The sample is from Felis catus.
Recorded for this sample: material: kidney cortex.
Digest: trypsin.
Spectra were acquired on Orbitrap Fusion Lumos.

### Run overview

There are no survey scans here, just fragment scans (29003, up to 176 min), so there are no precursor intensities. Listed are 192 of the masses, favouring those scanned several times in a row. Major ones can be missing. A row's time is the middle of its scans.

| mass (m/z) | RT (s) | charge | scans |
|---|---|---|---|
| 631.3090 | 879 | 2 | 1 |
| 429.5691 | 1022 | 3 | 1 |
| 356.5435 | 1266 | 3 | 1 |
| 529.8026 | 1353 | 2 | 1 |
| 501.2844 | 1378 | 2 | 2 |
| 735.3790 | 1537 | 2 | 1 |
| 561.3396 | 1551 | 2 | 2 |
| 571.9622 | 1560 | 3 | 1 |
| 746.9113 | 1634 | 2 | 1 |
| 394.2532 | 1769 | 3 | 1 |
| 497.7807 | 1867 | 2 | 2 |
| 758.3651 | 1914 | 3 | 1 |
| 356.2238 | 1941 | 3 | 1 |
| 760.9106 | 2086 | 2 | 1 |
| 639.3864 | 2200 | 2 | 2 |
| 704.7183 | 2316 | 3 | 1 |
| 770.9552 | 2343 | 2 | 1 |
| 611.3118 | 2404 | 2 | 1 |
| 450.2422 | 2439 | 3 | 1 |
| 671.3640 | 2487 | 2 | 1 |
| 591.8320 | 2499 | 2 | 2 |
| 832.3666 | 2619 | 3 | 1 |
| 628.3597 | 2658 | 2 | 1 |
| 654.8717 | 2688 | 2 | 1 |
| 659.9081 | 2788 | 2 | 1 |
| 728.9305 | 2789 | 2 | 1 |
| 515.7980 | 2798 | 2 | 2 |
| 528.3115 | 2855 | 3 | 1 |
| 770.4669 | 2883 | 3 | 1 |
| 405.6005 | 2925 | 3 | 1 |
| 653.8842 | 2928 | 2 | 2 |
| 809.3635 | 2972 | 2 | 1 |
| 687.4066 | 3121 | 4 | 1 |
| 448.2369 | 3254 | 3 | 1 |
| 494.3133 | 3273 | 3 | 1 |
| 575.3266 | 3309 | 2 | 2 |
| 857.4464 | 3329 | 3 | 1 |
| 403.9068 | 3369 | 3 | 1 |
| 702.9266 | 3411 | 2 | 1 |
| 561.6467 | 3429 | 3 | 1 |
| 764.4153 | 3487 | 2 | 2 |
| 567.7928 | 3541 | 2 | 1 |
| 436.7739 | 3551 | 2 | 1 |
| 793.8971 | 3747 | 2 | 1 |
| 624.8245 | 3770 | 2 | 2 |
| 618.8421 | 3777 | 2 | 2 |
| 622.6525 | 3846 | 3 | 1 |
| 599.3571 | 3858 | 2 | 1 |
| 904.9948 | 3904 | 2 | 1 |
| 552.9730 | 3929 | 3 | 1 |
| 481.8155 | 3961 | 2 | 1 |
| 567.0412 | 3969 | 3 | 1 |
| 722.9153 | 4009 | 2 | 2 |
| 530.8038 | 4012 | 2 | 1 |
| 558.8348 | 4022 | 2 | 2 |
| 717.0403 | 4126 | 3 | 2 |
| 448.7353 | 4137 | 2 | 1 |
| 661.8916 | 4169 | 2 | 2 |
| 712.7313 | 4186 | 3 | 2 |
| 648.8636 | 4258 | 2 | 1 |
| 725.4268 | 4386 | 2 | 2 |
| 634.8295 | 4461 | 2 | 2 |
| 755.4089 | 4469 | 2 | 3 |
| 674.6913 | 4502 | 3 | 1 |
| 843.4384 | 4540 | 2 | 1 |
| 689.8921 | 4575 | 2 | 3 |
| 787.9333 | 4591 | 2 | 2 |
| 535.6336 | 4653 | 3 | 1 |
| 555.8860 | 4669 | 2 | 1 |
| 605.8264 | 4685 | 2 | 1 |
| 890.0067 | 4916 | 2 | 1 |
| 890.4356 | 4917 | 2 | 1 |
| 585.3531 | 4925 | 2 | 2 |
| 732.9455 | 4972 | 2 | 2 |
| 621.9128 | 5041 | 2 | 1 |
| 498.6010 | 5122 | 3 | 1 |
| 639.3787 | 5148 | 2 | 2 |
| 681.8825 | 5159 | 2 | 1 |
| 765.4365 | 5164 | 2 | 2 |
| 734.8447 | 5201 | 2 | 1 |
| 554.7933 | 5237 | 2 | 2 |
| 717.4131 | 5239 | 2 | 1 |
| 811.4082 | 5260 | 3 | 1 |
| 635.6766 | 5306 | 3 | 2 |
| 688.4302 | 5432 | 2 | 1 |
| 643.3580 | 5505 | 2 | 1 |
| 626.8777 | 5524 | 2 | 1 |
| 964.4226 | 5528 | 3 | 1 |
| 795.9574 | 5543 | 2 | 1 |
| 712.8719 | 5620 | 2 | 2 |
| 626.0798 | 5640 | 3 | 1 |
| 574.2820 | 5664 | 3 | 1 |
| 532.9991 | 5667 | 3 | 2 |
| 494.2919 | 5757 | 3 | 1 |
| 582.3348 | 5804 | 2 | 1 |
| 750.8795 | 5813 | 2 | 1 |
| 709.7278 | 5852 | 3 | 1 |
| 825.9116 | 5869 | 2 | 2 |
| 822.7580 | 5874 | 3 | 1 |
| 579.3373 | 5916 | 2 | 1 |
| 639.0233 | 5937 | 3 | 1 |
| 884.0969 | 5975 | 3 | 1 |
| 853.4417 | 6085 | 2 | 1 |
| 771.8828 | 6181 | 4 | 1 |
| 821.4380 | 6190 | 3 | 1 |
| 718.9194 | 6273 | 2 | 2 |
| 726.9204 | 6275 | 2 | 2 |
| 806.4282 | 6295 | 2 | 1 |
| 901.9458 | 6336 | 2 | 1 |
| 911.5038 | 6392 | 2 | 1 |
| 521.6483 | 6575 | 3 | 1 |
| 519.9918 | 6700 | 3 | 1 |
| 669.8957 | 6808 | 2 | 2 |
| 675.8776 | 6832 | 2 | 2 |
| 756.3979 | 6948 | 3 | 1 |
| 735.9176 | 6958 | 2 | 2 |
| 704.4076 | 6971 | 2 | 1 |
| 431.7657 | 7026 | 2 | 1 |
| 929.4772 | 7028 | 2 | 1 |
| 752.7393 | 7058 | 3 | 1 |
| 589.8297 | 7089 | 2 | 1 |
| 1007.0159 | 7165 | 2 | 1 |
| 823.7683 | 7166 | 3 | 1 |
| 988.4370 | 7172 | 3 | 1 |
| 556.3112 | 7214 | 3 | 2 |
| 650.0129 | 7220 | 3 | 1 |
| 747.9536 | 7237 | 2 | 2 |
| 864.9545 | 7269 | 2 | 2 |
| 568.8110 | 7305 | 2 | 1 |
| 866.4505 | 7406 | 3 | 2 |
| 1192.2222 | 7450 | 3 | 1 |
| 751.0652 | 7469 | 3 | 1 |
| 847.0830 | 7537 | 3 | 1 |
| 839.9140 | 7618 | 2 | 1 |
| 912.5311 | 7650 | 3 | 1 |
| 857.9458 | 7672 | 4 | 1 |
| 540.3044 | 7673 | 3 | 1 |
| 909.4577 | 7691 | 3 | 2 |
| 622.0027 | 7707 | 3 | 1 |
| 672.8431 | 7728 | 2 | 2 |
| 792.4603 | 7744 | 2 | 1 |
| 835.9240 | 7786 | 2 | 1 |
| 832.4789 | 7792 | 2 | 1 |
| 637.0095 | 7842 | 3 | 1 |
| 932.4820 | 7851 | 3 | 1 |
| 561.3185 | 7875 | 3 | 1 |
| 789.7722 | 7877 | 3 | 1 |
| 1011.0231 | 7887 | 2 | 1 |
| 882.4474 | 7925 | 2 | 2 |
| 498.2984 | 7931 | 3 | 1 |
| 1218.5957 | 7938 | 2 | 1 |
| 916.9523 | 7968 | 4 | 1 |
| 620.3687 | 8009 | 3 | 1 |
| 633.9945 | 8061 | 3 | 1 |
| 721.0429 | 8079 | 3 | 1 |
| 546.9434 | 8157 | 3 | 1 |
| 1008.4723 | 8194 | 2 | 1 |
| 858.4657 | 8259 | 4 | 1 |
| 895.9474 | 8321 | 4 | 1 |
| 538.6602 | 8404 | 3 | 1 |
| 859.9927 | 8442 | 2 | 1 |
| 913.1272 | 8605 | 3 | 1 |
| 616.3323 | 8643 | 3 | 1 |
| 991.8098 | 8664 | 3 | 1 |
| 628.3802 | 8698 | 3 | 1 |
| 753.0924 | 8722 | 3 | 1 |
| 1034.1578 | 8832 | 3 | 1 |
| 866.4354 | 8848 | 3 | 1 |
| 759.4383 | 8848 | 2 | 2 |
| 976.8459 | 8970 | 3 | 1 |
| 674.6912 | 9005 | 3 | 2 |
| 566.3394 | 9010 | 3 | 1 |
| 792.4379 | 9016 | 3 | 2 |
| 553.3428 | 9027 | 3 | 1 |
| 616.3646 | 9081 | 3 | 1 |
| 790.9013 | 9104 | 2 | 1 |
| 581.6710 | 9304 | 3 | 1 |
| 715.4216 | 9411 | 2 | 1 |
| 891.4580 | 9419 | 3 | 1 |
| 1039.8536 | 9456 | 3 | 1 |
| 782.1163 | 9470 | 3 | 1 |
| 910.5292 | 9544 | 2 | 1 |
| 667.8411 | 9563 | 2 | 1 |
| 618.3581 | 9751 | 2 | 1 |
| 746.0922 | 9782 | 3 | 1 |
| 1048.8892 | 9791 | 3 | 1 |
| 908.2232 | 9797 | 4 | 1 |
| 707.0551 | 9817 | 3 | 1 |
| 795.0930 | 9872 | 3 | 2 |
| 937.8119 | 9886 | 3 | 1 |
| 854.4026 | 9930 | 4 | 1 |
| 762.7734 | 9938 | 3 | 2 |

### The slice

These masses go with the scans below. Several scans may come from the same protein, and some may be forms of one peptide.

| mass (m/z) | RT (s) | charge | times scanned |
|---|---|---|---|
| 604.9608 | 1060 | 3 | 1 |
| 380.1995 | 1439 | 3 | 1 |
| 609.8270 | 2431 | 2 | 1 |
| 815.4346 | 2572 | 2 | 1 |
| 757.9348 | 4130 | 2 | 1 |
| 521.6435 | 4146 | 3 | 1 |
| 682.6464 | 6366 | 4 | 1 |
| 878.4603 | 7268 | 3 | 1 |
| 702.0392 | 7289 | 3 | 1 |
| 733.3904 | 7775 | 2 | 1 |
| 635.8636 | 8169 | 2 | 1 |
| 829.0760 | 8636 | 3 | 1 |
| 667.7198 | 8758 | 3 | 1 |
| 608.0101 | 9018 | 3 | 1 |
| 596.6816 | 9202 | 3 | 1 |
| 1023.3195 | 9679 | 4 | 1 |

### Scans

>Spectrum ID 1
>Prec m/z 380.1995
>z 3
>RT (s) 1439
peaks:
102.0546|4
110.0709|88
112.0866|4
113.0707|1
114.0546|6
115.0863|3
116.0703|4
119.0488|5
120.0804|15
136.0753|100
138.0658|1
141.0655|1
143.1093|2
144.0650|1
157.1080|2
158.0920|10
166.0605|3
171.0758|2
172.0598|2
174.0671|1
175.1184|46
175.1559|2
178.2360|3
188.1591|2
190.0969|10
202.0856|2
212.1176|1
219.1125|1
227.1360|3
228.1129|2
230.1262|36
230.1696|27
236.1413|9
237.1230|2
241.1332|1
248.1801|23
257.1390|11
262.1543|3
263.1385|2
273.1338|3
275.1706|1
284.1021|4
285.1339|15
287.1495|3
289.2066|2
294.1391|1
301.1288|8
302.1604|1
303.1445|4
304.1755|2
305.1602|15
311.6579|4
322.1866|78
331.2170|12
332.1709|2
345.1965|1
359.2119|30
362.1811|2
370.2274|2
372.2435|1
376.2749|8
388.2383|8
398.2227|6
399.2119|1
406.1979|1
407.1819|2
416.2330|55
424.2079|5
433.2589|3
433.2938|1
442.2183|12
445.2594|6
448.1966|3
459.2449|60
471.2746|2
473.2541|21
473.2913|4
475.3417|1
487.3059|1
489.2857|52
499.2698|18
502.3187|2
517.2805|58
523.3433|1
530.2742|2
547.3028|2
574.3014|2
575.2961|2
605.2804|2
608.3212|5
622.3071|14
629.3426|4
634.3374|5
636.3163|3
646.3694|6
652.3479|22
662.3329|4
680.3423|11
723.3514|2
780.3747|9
Fragment ions: y1 at 175.1184 | y2 at 322.1866 | y3 at 459.2449 | y3^2 at 230.1262 | y4 at 622.3071 | y4^2 at 311.6579 | y5 at 723.3514 | y5^2 at 362.1811 | y6 at 780.3747 | b1 at 359.2119 | b2 at 416.2330 | b3 at 517.2805 | b4 at 680.3423 | y1-18 at 157.1080 | y1-17 at 158.0920 | y2-18 at 304.1755 | y2-17 at 305.1602 | y3-17 at 442.2183 | y4-17 at 605.2804 | y4-17^2 at 303.1445 | b2-18 at 398.2227 | b3-18 at 499.2698 | b4-18 at 662.3329 | a1 at 331.2170 | a2 at 388.2383 | a3 at 489.2857 | a4 at 652.3479 | int HF-28 at 257.1390 | int YH-28 at 273.1338 | int HF at 285.1339 | int YH at 301.1288 | int YHF at 448.1966 | E immonium at 102.0546 | H immonium at 110.0709 | R-17 immonium at 112.0866 | F immonium at 120.0804 | Y immonium at 136.0753 | tag ion at 230.1696
Hits:
  (tmt)-EGTYHFR, 99%

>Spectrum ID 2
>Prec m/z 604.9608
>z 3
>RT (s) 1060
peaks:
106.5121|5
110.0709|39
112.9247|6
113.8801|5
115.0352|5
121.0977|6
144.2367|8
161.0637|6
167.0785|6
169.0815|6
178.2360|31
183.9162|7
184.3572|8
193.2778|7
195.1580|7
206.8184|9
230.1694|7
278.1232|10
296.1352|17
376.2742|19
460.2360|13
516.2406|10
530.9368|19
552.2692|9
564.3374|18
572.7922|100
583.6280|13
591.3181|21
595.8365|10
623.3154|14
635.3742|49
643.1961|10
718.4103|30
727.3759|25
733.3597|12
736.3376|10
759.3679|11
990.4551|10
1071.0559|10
Fragment ions: y1 at 376.2742 | y3 at 564.3374 | y4 at 635.3742 | y6^2 at 460.2360 | y10^2 at 623.3154 | y13^2 at 759.3679 | y14^3 at 552.2692 | b3 at 296.1352 | b8 at 736.3376 | b11^2 at 516.2406 | y5-64 at 718.4103 | y10-64^2 at 591.3181 | y13-64^2 at 727.3759 | b3-18 at 278.1232 | precursor-64^3 at 583.6280 | H immonium at 110.0709 | tag ion at 230.1694
Hits:
  SAHGTNPASAHM(ox)AGMK(tmt), 99%

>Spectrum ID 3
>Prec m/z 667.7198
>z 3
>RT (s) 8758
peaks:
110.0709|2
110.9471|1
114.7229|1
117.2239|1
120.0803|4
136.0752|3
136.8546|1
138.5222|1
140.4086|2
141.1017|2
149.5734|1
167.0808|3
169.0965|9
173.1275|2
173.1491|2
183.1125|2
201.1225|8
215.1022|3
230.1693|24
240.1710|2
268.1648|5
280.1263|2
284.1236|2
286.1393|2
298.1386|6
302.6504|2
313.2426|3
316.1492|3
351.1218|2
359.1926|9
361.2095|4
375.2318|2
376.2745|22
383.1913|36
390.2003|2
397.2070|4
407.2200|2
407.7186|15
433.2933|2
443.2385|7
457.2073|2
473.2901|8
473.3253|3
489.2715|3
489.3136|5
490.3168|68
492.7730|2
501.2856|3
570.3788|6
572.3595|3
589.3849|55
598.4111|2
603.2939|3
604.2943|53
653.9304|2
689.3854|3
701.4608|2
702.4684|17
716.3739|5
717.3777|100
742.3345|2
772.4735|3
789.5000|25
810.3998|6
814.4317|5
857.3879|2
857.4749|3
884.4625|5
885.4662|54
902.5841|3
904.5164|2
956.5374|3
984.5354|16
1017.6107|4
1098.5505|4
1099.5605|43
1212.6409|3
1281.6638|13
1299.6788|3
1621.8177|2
Fragment ions: y1 at 376.2745 | y2 at 490.3168 | y3 at 589.3849 | y4 at 702.4684 | y5 at 789.5000 | y6 at 902.5841 | y7 at 1017.6107 | b1 at 361.2095 | b2 at 489.2715 | b3 at 604.2943 | b4 at 717.3777 | b5 at 814.4317 | b6 at 885.4662 | b7 at 984.5354 | b8 at 1099.5605 | b9 at 1212.6409 | b10 at 1299.6788 | y2-17 at 473.2901 | y3-17 at 572.3595 | y5-17 at 772.4735 | b10-18 at 1281.6638 | a4 at 689.3854 | a6 at 857.4749 | a7 at 956.5374 | int PA-28 at 141.1017 | int PA at 169.0965 | int LS-28 at 173.1275 | int LS-18 at 183.1125 | int LS at 201.1225 | int VD at 215.1022 | int PAV at 268.1648 | int AVD at 286.1393 | int DLS-18 at 298.1386 | int DLS at 316.1492 | int PAVD at 383.1913 | int DLPA at 397.2070 | tag ion at 230.1693
Hits:
  (tmt)-MQDLPAVDLSLVNK(tmt), 99%

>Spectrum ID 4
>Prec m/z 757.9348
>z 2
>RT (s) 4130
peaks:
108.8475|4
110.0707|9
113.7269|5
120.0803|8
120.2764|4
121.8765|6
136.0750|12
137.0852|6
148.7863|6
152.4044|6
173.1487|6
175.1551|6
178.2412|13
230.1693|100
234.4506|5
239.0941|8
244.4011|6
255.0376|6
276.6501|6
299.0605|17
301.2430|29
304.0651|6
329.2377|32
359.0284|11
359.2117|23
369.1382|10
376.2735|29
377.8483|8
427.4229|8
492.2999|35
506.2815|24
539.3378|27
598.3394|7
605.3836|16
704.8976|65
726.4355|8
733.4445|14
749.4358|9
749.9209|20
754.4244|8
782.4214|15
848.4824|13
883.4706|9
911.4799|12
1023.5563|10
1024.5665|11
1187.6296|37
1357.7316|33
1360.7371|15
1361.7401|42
Fragment ions: y1 at 376.2735 | y2 at 539.3378 | y4 at 782.4214 | y6 at 1023.5563 | b1 at 329.2377 | b2 at 492.2999 | b3 at 605.3836 | b4 at 733.4445 | a1 at 301.2430 | Y immonium at 136.0750 | tag ion at 230.1693 | y6+i at 1024.5665
Hits:
  (tmt)-VYLQNEYK(tmt), 99%

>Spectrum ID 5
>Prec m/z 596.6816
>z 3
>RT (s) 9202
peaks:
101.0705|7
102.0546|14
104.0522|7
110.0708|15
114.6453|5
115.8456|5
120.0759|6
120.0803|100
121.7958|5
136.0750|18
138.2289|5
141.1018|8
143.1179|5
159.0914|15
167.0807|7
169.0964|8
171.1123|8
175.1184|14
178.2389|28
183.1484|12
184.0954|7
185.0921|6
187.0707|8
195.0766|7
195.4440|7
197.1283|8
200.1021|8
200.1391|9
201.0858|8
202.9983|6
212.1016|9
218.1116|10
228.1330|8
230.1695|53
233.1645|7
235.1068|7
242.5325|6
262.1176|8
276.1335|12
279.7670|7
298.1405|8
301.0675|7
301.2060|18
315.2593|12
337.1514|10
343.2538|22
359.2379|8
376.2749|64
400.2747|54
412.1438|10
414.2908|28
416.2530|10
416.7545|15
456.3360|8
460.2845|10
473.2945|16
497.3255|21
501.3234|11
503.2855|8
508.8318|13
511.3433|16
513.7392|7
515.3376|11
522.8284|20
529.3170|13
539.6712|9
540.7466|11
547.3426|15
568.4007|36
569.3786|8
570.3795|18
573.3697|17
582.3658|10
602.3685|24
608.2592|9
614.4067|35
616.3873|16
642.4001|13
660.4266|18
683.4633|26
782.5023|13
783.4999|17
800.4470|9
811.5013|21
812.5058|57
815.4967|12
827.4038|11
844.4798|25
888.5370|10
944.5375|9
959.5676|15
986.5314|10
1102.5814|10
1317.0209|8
Fragment ions: y1 at 175.1184 | y3 at 359.2379 | y4 at 460.2845 | y5 at 573.3697 | y7 at 815.4967 | y8 at 944.5375 | b1 at 301.2060 | b3 at 529.3170 | b4 at 642.4001 | b8 at 1102.5814 | a3 at 501.3234 | a4 at 614.4067 | E immonium at 102.0546 | tag ion at 230.1695
Hits:
  (tmt)-ADLLTTEEILTLAR, 90%

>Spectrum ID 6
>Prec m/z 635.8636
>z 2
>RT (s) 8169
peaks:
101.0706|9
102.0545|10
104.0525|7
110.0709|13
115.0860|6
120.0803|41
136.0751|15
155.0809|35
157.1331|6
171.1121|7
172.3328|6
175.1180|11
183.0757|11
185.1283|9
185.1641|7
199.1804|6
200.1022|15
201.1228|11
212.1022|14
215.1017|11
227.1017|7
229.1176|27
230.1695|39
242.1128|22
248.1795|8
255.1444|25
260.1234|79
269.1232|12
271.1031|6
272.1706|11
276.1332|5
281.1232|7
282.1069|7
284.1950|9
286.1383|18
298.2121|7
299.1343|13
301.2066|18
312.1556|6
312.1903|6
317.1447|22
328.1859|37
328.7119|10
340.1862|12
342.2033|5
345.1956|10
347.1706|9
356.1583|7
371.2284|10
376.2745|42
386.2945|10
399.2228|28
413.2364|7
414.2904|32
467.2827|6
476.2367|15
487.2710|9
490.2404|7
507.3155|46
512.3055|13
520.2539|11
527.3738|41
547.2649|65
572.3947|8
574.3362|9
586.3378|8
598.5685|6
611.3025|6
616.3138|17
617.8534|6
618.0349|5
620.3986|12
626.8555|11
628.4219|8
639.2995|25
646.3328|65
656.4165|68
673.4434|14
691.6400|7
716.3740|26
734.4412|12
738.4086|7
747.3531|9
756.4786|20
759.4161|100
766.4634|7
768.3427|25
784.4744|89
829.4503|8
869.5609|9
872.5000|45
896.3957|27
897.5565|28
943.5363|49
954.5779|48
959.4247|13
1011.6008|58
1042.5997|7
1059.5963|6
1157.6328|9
Fragment ions: y3 at 260.1234 | y4 at 317.1447 | b1 at 301.2066 | b2 at 414.2904 | b3 at 527.3738 | b4 at 656.4165 | b5 at 784.4744 | b6 at 897.5565 | b7 at 954.5779 | b8 at 1011.6008 | y3-18 at 242.1128 | y4-18 at 299.1343 | y5-18 at 356.1583 | b5-18 at 766.4634 | a2 at 386.2945 | a4 at 628.4219 | a5 at 756.4786 | a6 at 869.5609 | precursor-18^2 at 626.8555 | int GGP at 212.1022 | int GGPG at 269.1232 | Q immonium at 101.0706 | E immonium at 102.0545 | tag ion at 230.1695
Hits:
  (tmt)-ALLEQLGGPGS, 99%

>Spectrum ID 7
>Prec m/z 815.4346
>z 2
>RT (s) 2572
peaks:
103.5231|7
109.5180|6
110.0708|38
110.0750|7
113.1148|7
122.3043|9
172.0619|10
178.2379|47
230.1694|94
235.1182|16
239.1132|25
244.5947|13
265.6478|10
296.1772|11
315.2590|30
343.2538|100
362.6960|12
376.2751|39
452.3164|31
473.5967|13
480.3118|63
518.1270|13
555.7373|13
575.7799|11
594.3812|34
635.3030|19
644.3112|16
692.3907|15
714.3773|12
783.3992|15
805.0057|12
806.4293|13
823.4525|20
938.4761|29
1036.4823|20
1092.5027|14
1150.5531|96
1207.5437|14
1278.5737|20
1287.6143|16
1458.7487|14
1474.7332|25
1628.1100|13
Fragment ions: y1 at 376.2751 | y3 at 594.3812 | y5 at 823.4525 | y6 at 938.4761 | y8 at 1150.5531 | y8^2 at 575.7799 | y9 at 1287.6143 | y9^2 at 644.3112 | b1 at 343.2538 | b2 at 480.3118 | b4 at 692.3907 | b7 at 1036.4823 | y9-18^2 at 635.3030 | a1 at 315.2590 | a2 at 452.3164 | precursor-18^2 at 806.4293 | int HP at 235.1182 | H immonium at 110.0708 | tag ion at 230.1694
Hits:
  (tmt)-LHPDDNDFAK(tmt), 99%

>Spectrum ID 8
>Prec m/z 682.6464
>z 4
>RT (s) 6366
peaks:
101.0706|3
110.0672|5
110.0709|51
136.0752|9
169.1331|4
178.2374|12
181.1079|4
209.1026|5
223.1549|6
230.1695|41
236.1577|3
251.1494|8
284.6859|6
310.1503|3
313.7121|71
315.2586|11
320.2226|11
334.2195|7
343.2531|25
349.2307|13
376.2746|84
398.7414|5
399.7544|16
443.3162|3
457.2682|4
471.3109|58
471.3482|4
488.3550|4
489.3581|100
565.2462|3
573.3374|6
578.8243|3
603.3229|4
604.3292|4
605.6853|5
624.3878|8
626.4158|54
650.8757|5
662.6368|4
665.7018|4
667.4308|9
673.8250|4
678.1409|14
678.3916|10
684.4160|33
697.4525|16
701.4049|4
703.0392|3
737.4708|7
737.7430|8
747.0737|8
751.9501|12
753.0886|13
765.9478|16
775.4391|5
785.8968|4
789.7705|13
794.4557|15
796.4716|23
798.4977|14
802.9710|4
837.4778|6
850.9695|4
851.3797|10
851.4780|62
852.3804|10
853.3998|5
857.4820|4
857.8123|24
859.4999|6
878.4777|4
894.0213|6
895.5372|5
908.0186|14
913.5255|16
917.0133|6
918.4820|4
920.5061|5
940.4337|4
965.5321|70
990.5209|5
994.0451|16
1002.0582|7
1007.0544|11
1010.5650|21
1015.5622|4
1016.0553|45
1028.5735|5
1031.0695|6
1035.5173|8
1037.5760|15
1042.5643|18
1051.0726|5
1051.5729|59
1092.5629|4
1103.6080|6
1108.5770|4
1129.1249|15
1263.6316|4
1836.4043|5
Fragment ions: y1 at 376.2746 | y2 at 489.3581 | y3 at 626.4158 | y3^2 at 313.7121 | y4 at 697.4525 | y4^2 at 349.2307 | y5 at 798.4977 | y5^2 at 399.7544 | y6 at 913.5255 | y6^2 at 457.2682 | y11^2 at 859.4999 | y11^3 at 573.3374 | y12^2 at 917.0133 | y14^2 at 1031.0695 | y16^2 at 1129.1249 | y16^3 at 753.0886 | b1 at 343.2531 | b2 at 471.3109 | b4 at 667.4308 | b5 at 796.4716 | b6 at 895.5372 | b7 at 1010.5650 | b8^2 at 684.4160 | b9^2 at 765.9478 | b10^2 at 794.4557 | b11^2 at 851.4780 | b12^2 at 908.0186 | b13^2 at 965.5321 | b14^2 at 1016.0553 | b15^2 at 1051.5729 | b16^3 at 747.0737 | y2-18 at 471.3482 | b14-18^2 at 1007.0544 | b15-18^2 at 1042.5643 | a1 at 315.2586 | a2 at 443.3162 | precursor-18^4 at 678.1409 | precursor-17^4 at 678.3916 | int AH-28 at 181.1079 | int AH at 209.1026 | int HL-28 at 223.1549 | int HL at 251.1494 | int TAH at 310.1503 | int EVDK(tmt) at 701.4049 | Q immonium at 101.0706 | H immonium at 110.0709 | Y immonium at 136.0752 | tag ion at 230.1695
Hits:
  (tmt)-IQPVEVDK(tmt)YGNIDTAHLK(tmt), 99%

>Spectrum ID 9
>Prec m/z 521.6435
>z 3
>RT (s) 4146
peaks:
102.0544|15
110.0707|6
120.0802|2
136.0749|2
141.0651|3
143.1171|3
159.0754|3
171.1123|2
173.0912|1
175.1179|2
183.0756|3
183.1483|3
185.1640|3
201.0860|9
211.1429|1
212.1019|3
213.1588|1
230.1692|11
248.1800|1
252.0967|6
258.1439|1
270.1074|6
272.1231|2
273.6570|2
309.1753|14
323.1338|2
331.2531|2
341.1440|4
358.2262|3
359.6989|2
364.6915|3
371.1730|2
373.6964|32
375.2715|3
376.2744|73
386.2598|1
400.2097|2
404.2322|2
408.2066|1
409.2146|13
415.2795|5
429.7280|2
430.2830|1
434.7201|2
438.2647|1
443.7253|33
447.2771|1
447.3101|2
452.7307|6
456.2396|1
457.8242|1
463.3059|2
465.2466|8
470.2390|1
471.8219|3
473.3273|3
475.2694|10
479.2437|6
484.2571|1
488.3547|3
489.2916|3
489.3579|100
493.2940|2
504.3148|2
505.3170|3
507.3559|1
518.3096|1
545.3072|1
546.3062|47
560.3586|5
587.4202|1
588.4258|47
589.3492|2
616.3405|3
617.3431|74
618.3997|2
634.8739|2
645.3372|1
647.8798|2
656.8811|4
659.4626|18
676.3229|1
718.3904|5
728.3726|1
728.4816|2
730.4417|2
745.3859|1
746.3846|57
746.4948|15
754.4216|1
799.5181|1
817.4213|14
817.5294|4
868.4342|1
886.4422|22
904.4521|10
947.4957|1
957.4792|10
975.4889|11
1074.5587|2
Fragment ions: y1 at 376.2744 | y2 at 489.3579 | y3 at 588.4258 | y4 at 659.4626 | y5 at 746.4948 | y6 at 817.5294 | b2 at 404.2322 | b3 at 475.2694 | b4 at 546.3062 | b5 at 617.3431 | b6 at 746.3846 | b7 at 817.4213 | b8 at 904.4521 | b9 at 975.4889 | b10 at 1074.5587 | y5-18 at 728.4816 | y6-18 at 799.5181 | b6-18 at 728.3726 | b8-18 at 886.4422 | b9-18 at 957.4792 | a3 at 447.2771 | a4 at 518.3096 | a5 at 589.3492 | a6 at 718.3904 | a9 at 947.4957 | int SA-18 at 141.0651 | int AV-28 at 143.1171 | int SA at 159.0754 | int AV at 171.1123 | int AE-28 at 173.0912 | int AE-18 at 183.0756 | int VL-28 at 185.1640 | int AE at 201.0860 | int VL at 213.1588 | int SAV at 258.1439 | int AAE at 272.1231 | E immonium at 102.0544 | tag ion at 230.1692
Hits:
  (tmt)-SSAAAEASAVLK(tmt), 99%

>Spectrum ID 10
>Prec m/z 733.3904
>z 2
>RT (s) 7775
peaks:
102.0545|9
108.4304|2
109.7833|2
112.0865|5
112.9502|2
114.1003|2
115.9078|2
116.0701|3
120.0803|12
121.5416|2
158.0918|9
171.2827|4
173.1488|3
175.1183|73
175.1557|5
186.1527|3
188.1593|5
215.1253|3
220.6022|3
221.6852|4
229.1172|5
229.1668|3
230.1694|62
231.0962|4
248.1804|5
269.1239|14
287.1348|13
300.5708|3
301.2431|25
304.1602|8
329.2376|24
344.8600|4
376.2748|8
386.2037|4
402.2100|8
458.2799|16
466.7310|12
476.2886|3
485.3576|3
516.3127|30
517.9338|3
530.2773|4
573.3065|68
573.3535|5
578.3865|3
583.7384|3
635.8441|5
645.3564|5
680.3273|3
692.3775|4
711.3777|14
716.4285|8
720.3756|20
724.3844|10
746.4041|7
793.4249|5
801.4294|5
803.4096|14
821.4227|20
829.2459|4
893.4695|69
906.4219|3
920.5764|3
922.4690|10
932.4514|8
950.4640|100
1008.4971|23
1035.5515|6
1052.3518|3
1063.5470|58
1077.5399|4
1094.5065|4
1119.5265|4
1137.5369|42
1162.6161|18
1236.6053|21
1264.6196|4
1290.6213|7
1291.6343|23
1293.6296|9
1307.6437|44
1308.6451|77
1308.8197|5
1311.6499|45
Fragment ions: y1 at 175.1183 | y2 at 304.1602 | y4 at 516.3127 | y5 at 645.3564 | y6 at 746.4041 | y7 at 893.4695 | y8 at 1008.4971 | y9 at 1137.5369 | b1 at 329.2376 | b2 at 458.2799 | b3 at 573.3065 | b4 at 720.3756 | b5 at 821.4227 | b6 at 950.4640 | b7 at 1063.5470 | b8 at 1162.6161 | y1-17 at 158.0918 | y2-17 at 287.1348 | y3-17 at 386.2037 | y9-18 at 1119.5265 | b5-18 at 803.4096 | b6-18 at 932.4514 | a1 at 301.2431 | a4 at 692.3775 | a5 at 793.4249 | a6 at 922.4690 | a7 at 1035.5515 | precursor-18^2 at 724.3844 | int VE at 229.1172 | int TE at 231.0962 | E immonium at 102.0545 | R-17 immonium at 112.0865 | F immonium at 120.0803 | tag ion at 230.1694
Hits:
  (tmt)-VEDFTELVER, 99%

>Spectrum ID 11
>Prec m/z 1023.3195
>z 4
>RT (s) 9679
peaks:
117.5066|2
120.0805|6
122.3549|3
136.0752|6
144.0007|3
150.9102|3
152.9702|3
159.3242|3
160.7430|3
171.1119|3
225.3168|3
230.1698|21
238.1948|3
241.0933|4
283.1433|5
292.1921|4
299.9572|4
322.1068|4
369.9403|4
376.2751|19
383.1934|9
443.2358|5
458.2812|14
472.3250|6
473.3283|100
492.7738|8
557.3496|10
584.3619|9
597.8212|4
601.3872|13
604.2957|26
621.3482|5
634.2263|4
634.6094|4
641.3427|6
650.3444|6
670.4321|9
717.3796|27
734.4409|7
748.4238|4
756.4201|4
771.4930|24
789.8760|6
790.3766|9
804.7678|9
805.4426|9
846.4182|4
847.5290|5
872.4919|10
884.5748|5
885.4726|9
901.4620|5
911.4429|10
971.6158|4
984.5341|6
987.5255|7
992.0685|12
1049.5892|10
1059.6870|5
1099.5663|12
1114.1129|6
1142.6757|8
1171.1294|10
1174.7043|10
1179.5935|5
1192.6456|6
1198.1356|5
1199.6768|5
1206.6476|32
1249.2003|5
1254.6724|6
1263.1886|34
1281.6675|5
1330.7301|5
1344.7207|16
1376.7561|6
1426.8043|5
Against scan 3, the neutral mass is about 2089.11 Da heavier. Shared peaks include scan 3's b3, b4, b6, b7, b8 and y1.
Fragment ions: y1 at 376.2751 | y2 at 473.3283 | y3 at 601.3872 | y5 at 771.4930 | y6 at 884.5748 | y7 at 971.6158 | y9 at 1142.6757 | y28^4 at 872.4919 | b3 at 604.2957 | b4 at 717.3796 | b6 at 885.4726 | b7 at 984.5341 | b8 at 1099.5663 | b14^2 at 992.0685 | b15^2 at 1049.5892 | b16^2 at 1114.1129 | b17^2 at 1171.1294 | b18^2 at 1206.6476 | b19^2 at 1263.1886 | b20^2 at 1344.7207 | y3-17 at 584.3619 | b10-18 at 1281.6675 | b18-17^2 at 1198.1356 | b19-17^2 at 1254.6724 | int AV at 171.1119 | int PAVD at 383.1934 | F immonium at 120.0805 | Y immonium at 136.0752 | tag ion at 230.1698
Hits:
  (tmt)-MQDLPAVDLSLVNK(tmt)DENAIYFLGNSLGLQPK(tmt), 99%
Probable second peptide in the scan: (tmt)-DIVNYVMDHFDIEITGGLGPSMGK(tmt), 3+, precursor 1022.86. Ions: b2 at 458.2812 | b3 at 557.3496 | y5 at 748.4238 | y6 at 805.4426 | b8 at 1179.5935

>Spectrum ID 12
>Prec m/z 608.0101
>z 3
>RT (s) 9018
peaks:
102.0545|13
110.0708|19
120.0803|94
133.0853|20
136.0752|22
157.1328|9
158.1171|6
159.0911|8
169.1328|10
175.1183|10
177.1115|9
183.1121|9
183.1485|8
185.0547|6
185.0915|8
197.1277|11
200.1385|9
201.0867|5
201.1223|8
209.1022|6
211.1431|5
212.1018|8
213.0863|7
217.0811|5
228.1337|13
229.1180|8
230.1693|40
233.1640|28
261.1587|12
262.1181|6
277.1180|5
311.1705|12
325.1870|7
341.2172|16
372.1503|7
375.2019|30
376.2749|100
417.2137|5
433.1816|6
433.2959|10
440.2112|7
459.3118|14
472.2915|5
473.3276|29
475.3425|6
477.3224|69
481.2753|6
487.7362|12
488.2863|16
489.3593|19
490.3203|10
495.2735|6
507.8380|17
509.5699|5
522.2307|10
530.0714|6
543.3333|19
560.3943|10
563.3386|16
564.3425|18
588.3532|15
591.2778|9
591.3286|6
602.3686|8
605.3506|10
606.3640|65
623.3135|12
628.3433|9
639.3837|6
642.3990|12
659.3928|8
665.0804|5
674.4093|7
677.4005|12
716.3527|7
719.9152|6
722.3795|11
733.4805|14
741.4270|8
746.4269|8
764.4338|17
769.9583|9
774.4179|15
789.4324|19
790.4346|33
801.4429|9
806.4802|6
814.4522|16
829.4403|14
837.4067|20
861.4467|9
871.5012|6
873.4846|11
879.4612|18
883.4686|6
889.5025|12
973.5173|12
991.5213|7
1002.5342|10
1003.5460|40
Fragment ions: y1 at 376.2749 | y2 at 477.3224 | y3 at 606.3640 | y4 at 677.4005 | y5 at 764.4338 | y6 at 879.4612 | b2 at 261.1587 | b3 at 375.2019 | b4 at 488.2863 | y2-18 at 459.3118 | y3-18 at 588.3532 | y4-18 at 659.3928 | y5-18 at 746.4269 | y6-18 at 861.4467 | b7-18 at 741.4270 | a2 at 233.1640 | int INL at 341.2172 | E immonium at 102.0545 | F immonium at 120.0803 | tag ion at 230.1693
Hits:
  FINLLASALDSAETK(tmt), 99%

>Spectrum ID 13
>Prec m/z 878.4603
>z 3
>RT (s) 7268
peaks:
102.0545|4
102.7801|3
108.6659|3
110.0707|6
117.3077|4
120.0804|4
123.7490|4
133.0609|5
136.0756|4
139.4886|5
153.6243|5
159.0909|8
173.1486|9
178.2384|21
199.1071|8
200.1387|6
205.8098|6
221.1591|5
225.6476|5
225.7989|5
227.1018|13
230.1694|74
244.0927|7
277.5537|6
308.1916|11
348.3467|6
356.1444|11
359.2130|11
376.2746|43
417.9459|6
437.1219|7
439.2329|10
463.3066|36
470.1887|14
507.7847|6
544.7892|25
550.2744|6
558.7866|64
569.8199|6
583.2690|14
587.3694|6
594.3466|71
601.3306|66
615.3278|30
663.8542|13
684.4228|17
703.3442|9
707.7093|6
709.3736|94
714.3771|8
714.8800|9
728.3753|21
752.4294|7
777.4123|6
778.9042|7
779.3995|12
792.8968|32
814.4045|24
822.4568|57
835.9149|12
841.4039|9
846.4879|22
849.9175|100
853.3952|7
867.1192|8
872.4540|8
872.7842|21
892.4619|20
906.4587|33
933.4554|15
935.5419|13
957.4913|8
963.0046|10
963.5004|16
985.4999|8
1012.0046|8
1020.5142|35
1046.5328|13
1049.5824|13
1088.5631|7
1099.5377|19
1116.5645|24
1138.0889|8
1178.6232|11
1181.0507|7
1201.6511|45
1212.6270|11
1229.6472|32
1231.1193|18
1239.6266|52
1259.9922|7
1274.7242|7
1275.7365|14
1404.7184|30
Fragment ions: y1 at 376.2746 | y2 at 463.3066 | y3 at 594.3466 | y4 at 709.3736 | y5 at 822.4568 | y6 at 935.5419 | y7 at 1049.5824 | y8 at 1178.6232 | y10 at 1404.7184 | y17^2 at 1138.0889 | b1 at 359.2130 | b7 at 1116.5645 | b7^2 at 558.7866 | b8 at 1229.6472 | b8^2 at 615.3278 | b9^2 at 663.8542 | b10^2 at 728.3753 | b11^2 at 792.8968 | b12^2 at 849.9175 | b13^2 at 906.4587 | b14^2 at 963.0046 | b15^2 at 1020.5142 | b6-17 at 985.4999 | b7-17 at 1099.5377 | b7-17^2 at 550.2744 | b8-17 at 1212.6270 | b12-17^2 at 841.4039 | b15-17^2 at 1012.0046 | a7 at 1088.5631 | a8 at 1201.6511 | precursor-18^3 at 872.4540 | precursor-17^3 at 872.7842 | int PE-28 at 199.1071 | int PE at 227.1018 | int EN at 244.0927 | int PEE at 356.1444 | int PEEN at 470.1887 | int PEENL at 583.2690 | E immonium at 102.0545 | tag ion at 230.1694 | b14^2+i at 963.5004
Hits:
  (tmt)-ELMRENNIPEENLIDMSK(tmt), 99%
Probable second peptide in the scan: (tmt)-DGDSVMVLPTIPEDEAK(tmt)K(tmt), 3+, precursor 877.82. Ions: b5 at 703.3442 | b7 at 933.4554 | b8 at 1046.5328 | y7 at 1274.7242

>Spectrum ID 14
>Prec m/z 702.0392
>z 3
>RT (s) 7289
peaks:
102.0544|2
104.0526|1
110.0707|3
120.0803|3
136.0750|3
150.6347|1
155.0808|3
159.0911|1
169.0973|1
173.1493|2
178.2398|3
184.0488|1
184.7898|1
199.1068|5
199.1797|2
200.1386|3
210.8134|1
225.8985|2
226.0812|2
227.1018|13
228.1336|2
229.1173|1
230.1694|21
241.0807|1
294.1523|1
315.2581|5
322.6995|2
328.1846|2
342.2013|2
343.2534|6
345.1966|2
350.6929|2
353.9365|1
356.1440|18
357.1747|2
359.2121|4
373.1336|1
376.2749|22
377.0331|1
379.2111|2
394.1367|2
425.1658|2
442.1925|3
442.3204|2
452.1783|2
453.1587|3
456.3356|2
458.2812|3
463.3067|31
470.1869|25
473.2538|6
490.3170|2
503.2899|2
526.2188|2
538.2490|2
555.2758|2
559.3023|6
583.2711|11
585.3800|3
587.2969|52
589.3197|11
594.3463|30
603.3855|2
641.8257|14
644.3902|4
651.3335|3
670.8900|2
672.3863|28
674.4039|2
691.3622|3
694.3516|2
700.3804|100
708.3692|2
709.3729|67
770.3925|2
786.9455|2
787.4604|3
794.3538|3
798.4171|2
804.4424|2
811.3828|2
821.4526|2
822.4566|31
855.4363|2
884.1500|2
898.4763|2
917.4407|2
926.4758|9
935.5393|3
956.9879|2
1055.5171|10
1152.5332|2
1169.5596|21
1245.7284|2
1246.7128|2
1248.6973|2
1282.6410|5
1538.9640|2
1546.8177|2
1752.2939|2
Against scan 13, the neutral mass is about 529.26 Da lighter. Shared peaks include that scan's b1, y1, y2, y3, y4, y5 and y6. Shifted by that mass: that scan's b7 to 587.2969 (b3 here), b8 to 700.3804 (b4 here).
Fragment ions: y1 at 376.2749 | y2 at 463.3067 | y3 at 594.3463 | y4 at 709.3729 | y5 at 822.4566 | y6 at 935.5393 | b1 at 359.2121 | b2 at 473.2538 | b3 at 587.2969 | b4 at 700.3804 | b6 at 926.4758 | b7 at 1055.5171 | b8 at 1169.5596 | b9 at 1282.6410 | y4-18 at 691.3622 | y5-18 at 804.4424 | y10-17^2 at 694.3516 | b8-17 at 1152.5332 | a3 at 559.3023 | a4 at 672.3863 | a6 at 898.4763 | int PE-28 at 199.1068 | int NI-28 at 200.1386 | int PE at 227.1018 | int NI at 228.1336 | int ID at 229.1173 | int LID at 342.2013 | int PEE at 356.1440 | int ENL at 357.1747 | int EEN at 373.1336 | int PEEN at 470.1869 | int PEENL at 583.2711 | E immonium at 102.0544 | M immonium at 104.0526 | tag ion at 230.1694
Hits:
  (tmt)-ENNIPEENLIDMSK(tmt), 99%

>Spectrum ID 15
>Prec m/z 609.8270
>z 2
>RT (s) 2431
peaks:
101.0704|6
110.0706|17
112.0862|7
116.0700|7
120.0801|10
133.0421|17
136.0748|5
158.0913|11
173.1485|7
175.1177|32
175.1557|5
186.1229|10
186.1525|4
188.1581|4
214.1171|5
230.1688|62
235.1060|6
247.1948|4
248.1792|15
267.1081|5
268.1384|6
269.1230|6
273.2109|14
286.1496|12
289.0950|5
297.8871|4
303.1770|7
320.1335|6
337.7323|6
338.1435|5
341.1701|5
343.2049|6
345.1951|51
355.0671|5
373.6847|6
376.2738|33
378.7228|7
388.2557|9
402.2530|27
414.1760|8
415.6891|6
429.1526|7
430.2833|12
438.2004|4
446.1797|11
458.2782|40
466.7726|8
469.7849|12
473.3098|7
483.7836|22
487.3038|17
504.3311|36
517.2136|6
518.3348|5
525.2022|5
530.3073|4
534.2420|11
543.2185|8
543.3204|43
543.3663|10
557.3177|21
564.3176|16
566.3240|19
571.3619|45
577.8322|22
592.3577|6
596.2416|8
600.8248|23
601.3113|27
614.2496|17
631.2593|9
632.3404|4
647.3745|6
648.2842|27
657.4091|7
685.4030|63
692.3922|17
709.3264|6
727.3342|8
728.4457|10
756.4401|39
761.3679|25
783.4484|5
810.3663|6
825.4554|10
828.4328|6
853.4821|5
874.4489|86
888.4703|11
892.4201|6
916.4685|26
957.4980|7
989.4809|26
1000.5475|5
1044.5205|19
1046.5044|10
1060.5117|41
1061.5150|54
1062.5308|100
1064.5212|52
Fragment ions: y1 at 175.1177 | y2 at 303.1770 | y4 at 534.2420 | y5 at 648.2842 | y6 at 761.3679 | y7 at 874.4489 | b1 at 345.1951 | b2 at 458.2782 | b3 at 571.3619 | b4 at 685.4030 | b5 at 756.4401 | b6 at 916.4685 | b7 at 1044.5205 | y1-17 at 158.0913 | y2-17 at 286.1496 | y3-17 at 446.1797 | y4-17 at 517.2136 | y5-17 at 631.2593 | a2 at 430.2833 | a3 at 543.3663 | a4 at 657.4091 | a5 at 728.4457 | a6 at 888.4703 | precursor-17^2 at 601.3113 | Q immonium at 101.0704 | R-17 immonium at 112.0862 | C(cam) immonium at 133.0421 | tag ion at 230.1688
Hits:
  (tmt)-DLLNAC(cam)QR, 99%

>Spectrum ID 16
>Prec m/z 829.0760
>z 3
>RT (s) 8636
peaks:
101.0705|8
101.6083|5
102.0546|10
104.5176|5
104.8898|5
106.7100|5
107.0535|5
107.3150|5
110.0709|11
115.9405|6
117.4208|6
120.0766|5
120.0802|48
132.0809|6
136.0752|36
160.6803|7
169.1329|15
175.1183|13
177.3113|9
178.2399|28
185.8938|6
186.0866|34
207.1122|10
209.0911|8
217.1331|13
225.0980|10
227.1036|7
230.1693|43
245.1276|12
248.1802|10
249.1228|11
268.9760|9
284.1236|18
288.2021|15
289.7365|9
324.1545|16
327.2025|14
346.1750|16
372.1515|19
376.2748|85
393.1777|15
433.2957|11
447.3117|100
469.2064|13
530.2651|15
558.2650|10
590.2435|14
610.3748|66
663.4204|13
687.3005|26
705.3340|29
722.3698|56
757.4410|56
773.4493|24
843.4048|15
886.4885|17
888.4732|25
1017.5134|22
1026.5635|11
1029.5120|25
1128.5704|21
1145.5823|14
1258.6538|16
Fragment ions: y1 at 376.2748 | y2 at 447.3117 | y3 at 610.3748 | y4 at 757.4410 | y5 at 886.4885 | y10^2 at 722.3698 | b2 at 186.0866 | b4 at 372.1515 | b5 at 469.2064 | b3-18 at 225.0980 | int EP-18 at 209.0911 | int PF-28 at 217.1331 | int EP at 227.1036 | int PF at 245.1276 | int FT at 249.1228 | int GEP at 284.1236 | int EPP at 324.1545 | int PFT at 346.1750 | int PESFE at 590.2435 | int PPESFE at 687.3005 | E immonium at 102.0546 | F immonium at 120.0802 | Y immonium at 136.0752 | tag ion at 230.1693
Hits:
  NAGEPVPFTEPPESFEFYAK(tmt), 90%

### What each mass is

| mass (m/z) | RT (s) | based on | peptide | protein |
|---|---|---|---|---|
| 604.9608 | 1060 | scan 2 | SAHGTNPASAHM(ox)AGMK(tmt) | GLDC |
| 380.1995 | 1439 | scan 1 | (tmt)-EGTYHFR | GPT2 |
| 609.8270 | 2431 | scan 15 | (tmt)-DLLNAC(cam)QR | LRPPRC |
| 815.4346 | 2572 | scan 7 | (tmt)-LHPDDNDFAK(tmt) | Lipocalin/cytosolic fatty-acid binding domain-containing protein (A0ABI7VUI2) |
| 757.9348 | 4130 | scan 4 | (tmt)-VYLQNEYK(tmt) | LRPPRC |
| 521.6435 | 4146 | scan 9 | (tmt)-SSAAAEASAVLK(tmt) | GPT2 |
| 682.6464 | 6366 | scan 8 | (tmt)-IQPVEVDK(tmt)YGNIDTAHLK(tmt) | GLDC |
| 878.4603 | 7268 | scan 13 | (tmt)-ELMRENNIPEENLIDMSK(tmt) | Lipocalin/cytosolic fatty-acid binding domain-containing protein (A0ABI7VUI2) |
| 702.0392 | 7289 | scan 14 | (tmt)-ENNIPEENLIDMSK(tmt) | Lipocalin/cytosolic fatty-acid binding domain-containing protein (A0ABI7VUI2) |
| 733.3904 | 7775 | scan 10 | (tmt)-VEDFTELVER | GLDC |
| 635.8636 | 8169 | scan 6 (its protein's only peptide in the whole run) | (tmt)-ALLEQLGGPGS | NLRX1 (rests on one peptide) |
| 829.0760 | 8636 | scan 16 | NAGEPVPFTEPPESFEFYAK(tmt) | LRPPRC |
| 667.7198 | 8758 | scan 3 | (tmt)-MQDLPAVDLSLVNK(tmt) | KYNU |
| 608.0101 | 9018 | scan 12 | FINLLASALDSAETK(tmt) | KYNU |
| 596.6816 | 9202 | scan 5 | (tmt)-ADLLTTEEILTLAR | MOCS1 |
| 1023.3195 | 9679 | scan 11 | (tmt)-MQDLPAVDLSLVNK(tmt)DENAIYFLGNSLGLQPK(tmt) | KYNU |

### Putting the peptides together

- Scans 1 and 9: 2 peptides of alanine transaminase (GPT2, A0ABI7W8L2). These scans cover residues 182-193 and 645-651 of its 724 residues.
- Scans 2, 8 and 10: 3 peptides of Glycine cleavage system P protein (GLDC, A0ABI7X759). These scans cover residues 272-281 and 648-681 of its 1019 residues.
- Scans 3, 11 and 12: 3 peptides of Kynureninase (KYNU, A0ABI7Z8M7). These scans cover residues 51-81 and 454-468 of its 473 residues.
- Scans 4, 15 and 16: 3 peptides of PROP1-like PPR domain-containing protein (LRPPRC, A0ABI7XU63). These scans cover residues 171-178, 1048-1055 and 1375-1394 of its 1404 residues.
- Scans 7, 13 and 14: 3 peptides of Lipocalin/cytosolic fatty-acid binding domain-containing protein (LOC109496317, A0ABI7VUI2). These scans cover residues 157-166 and 169-186 of its 200 residues.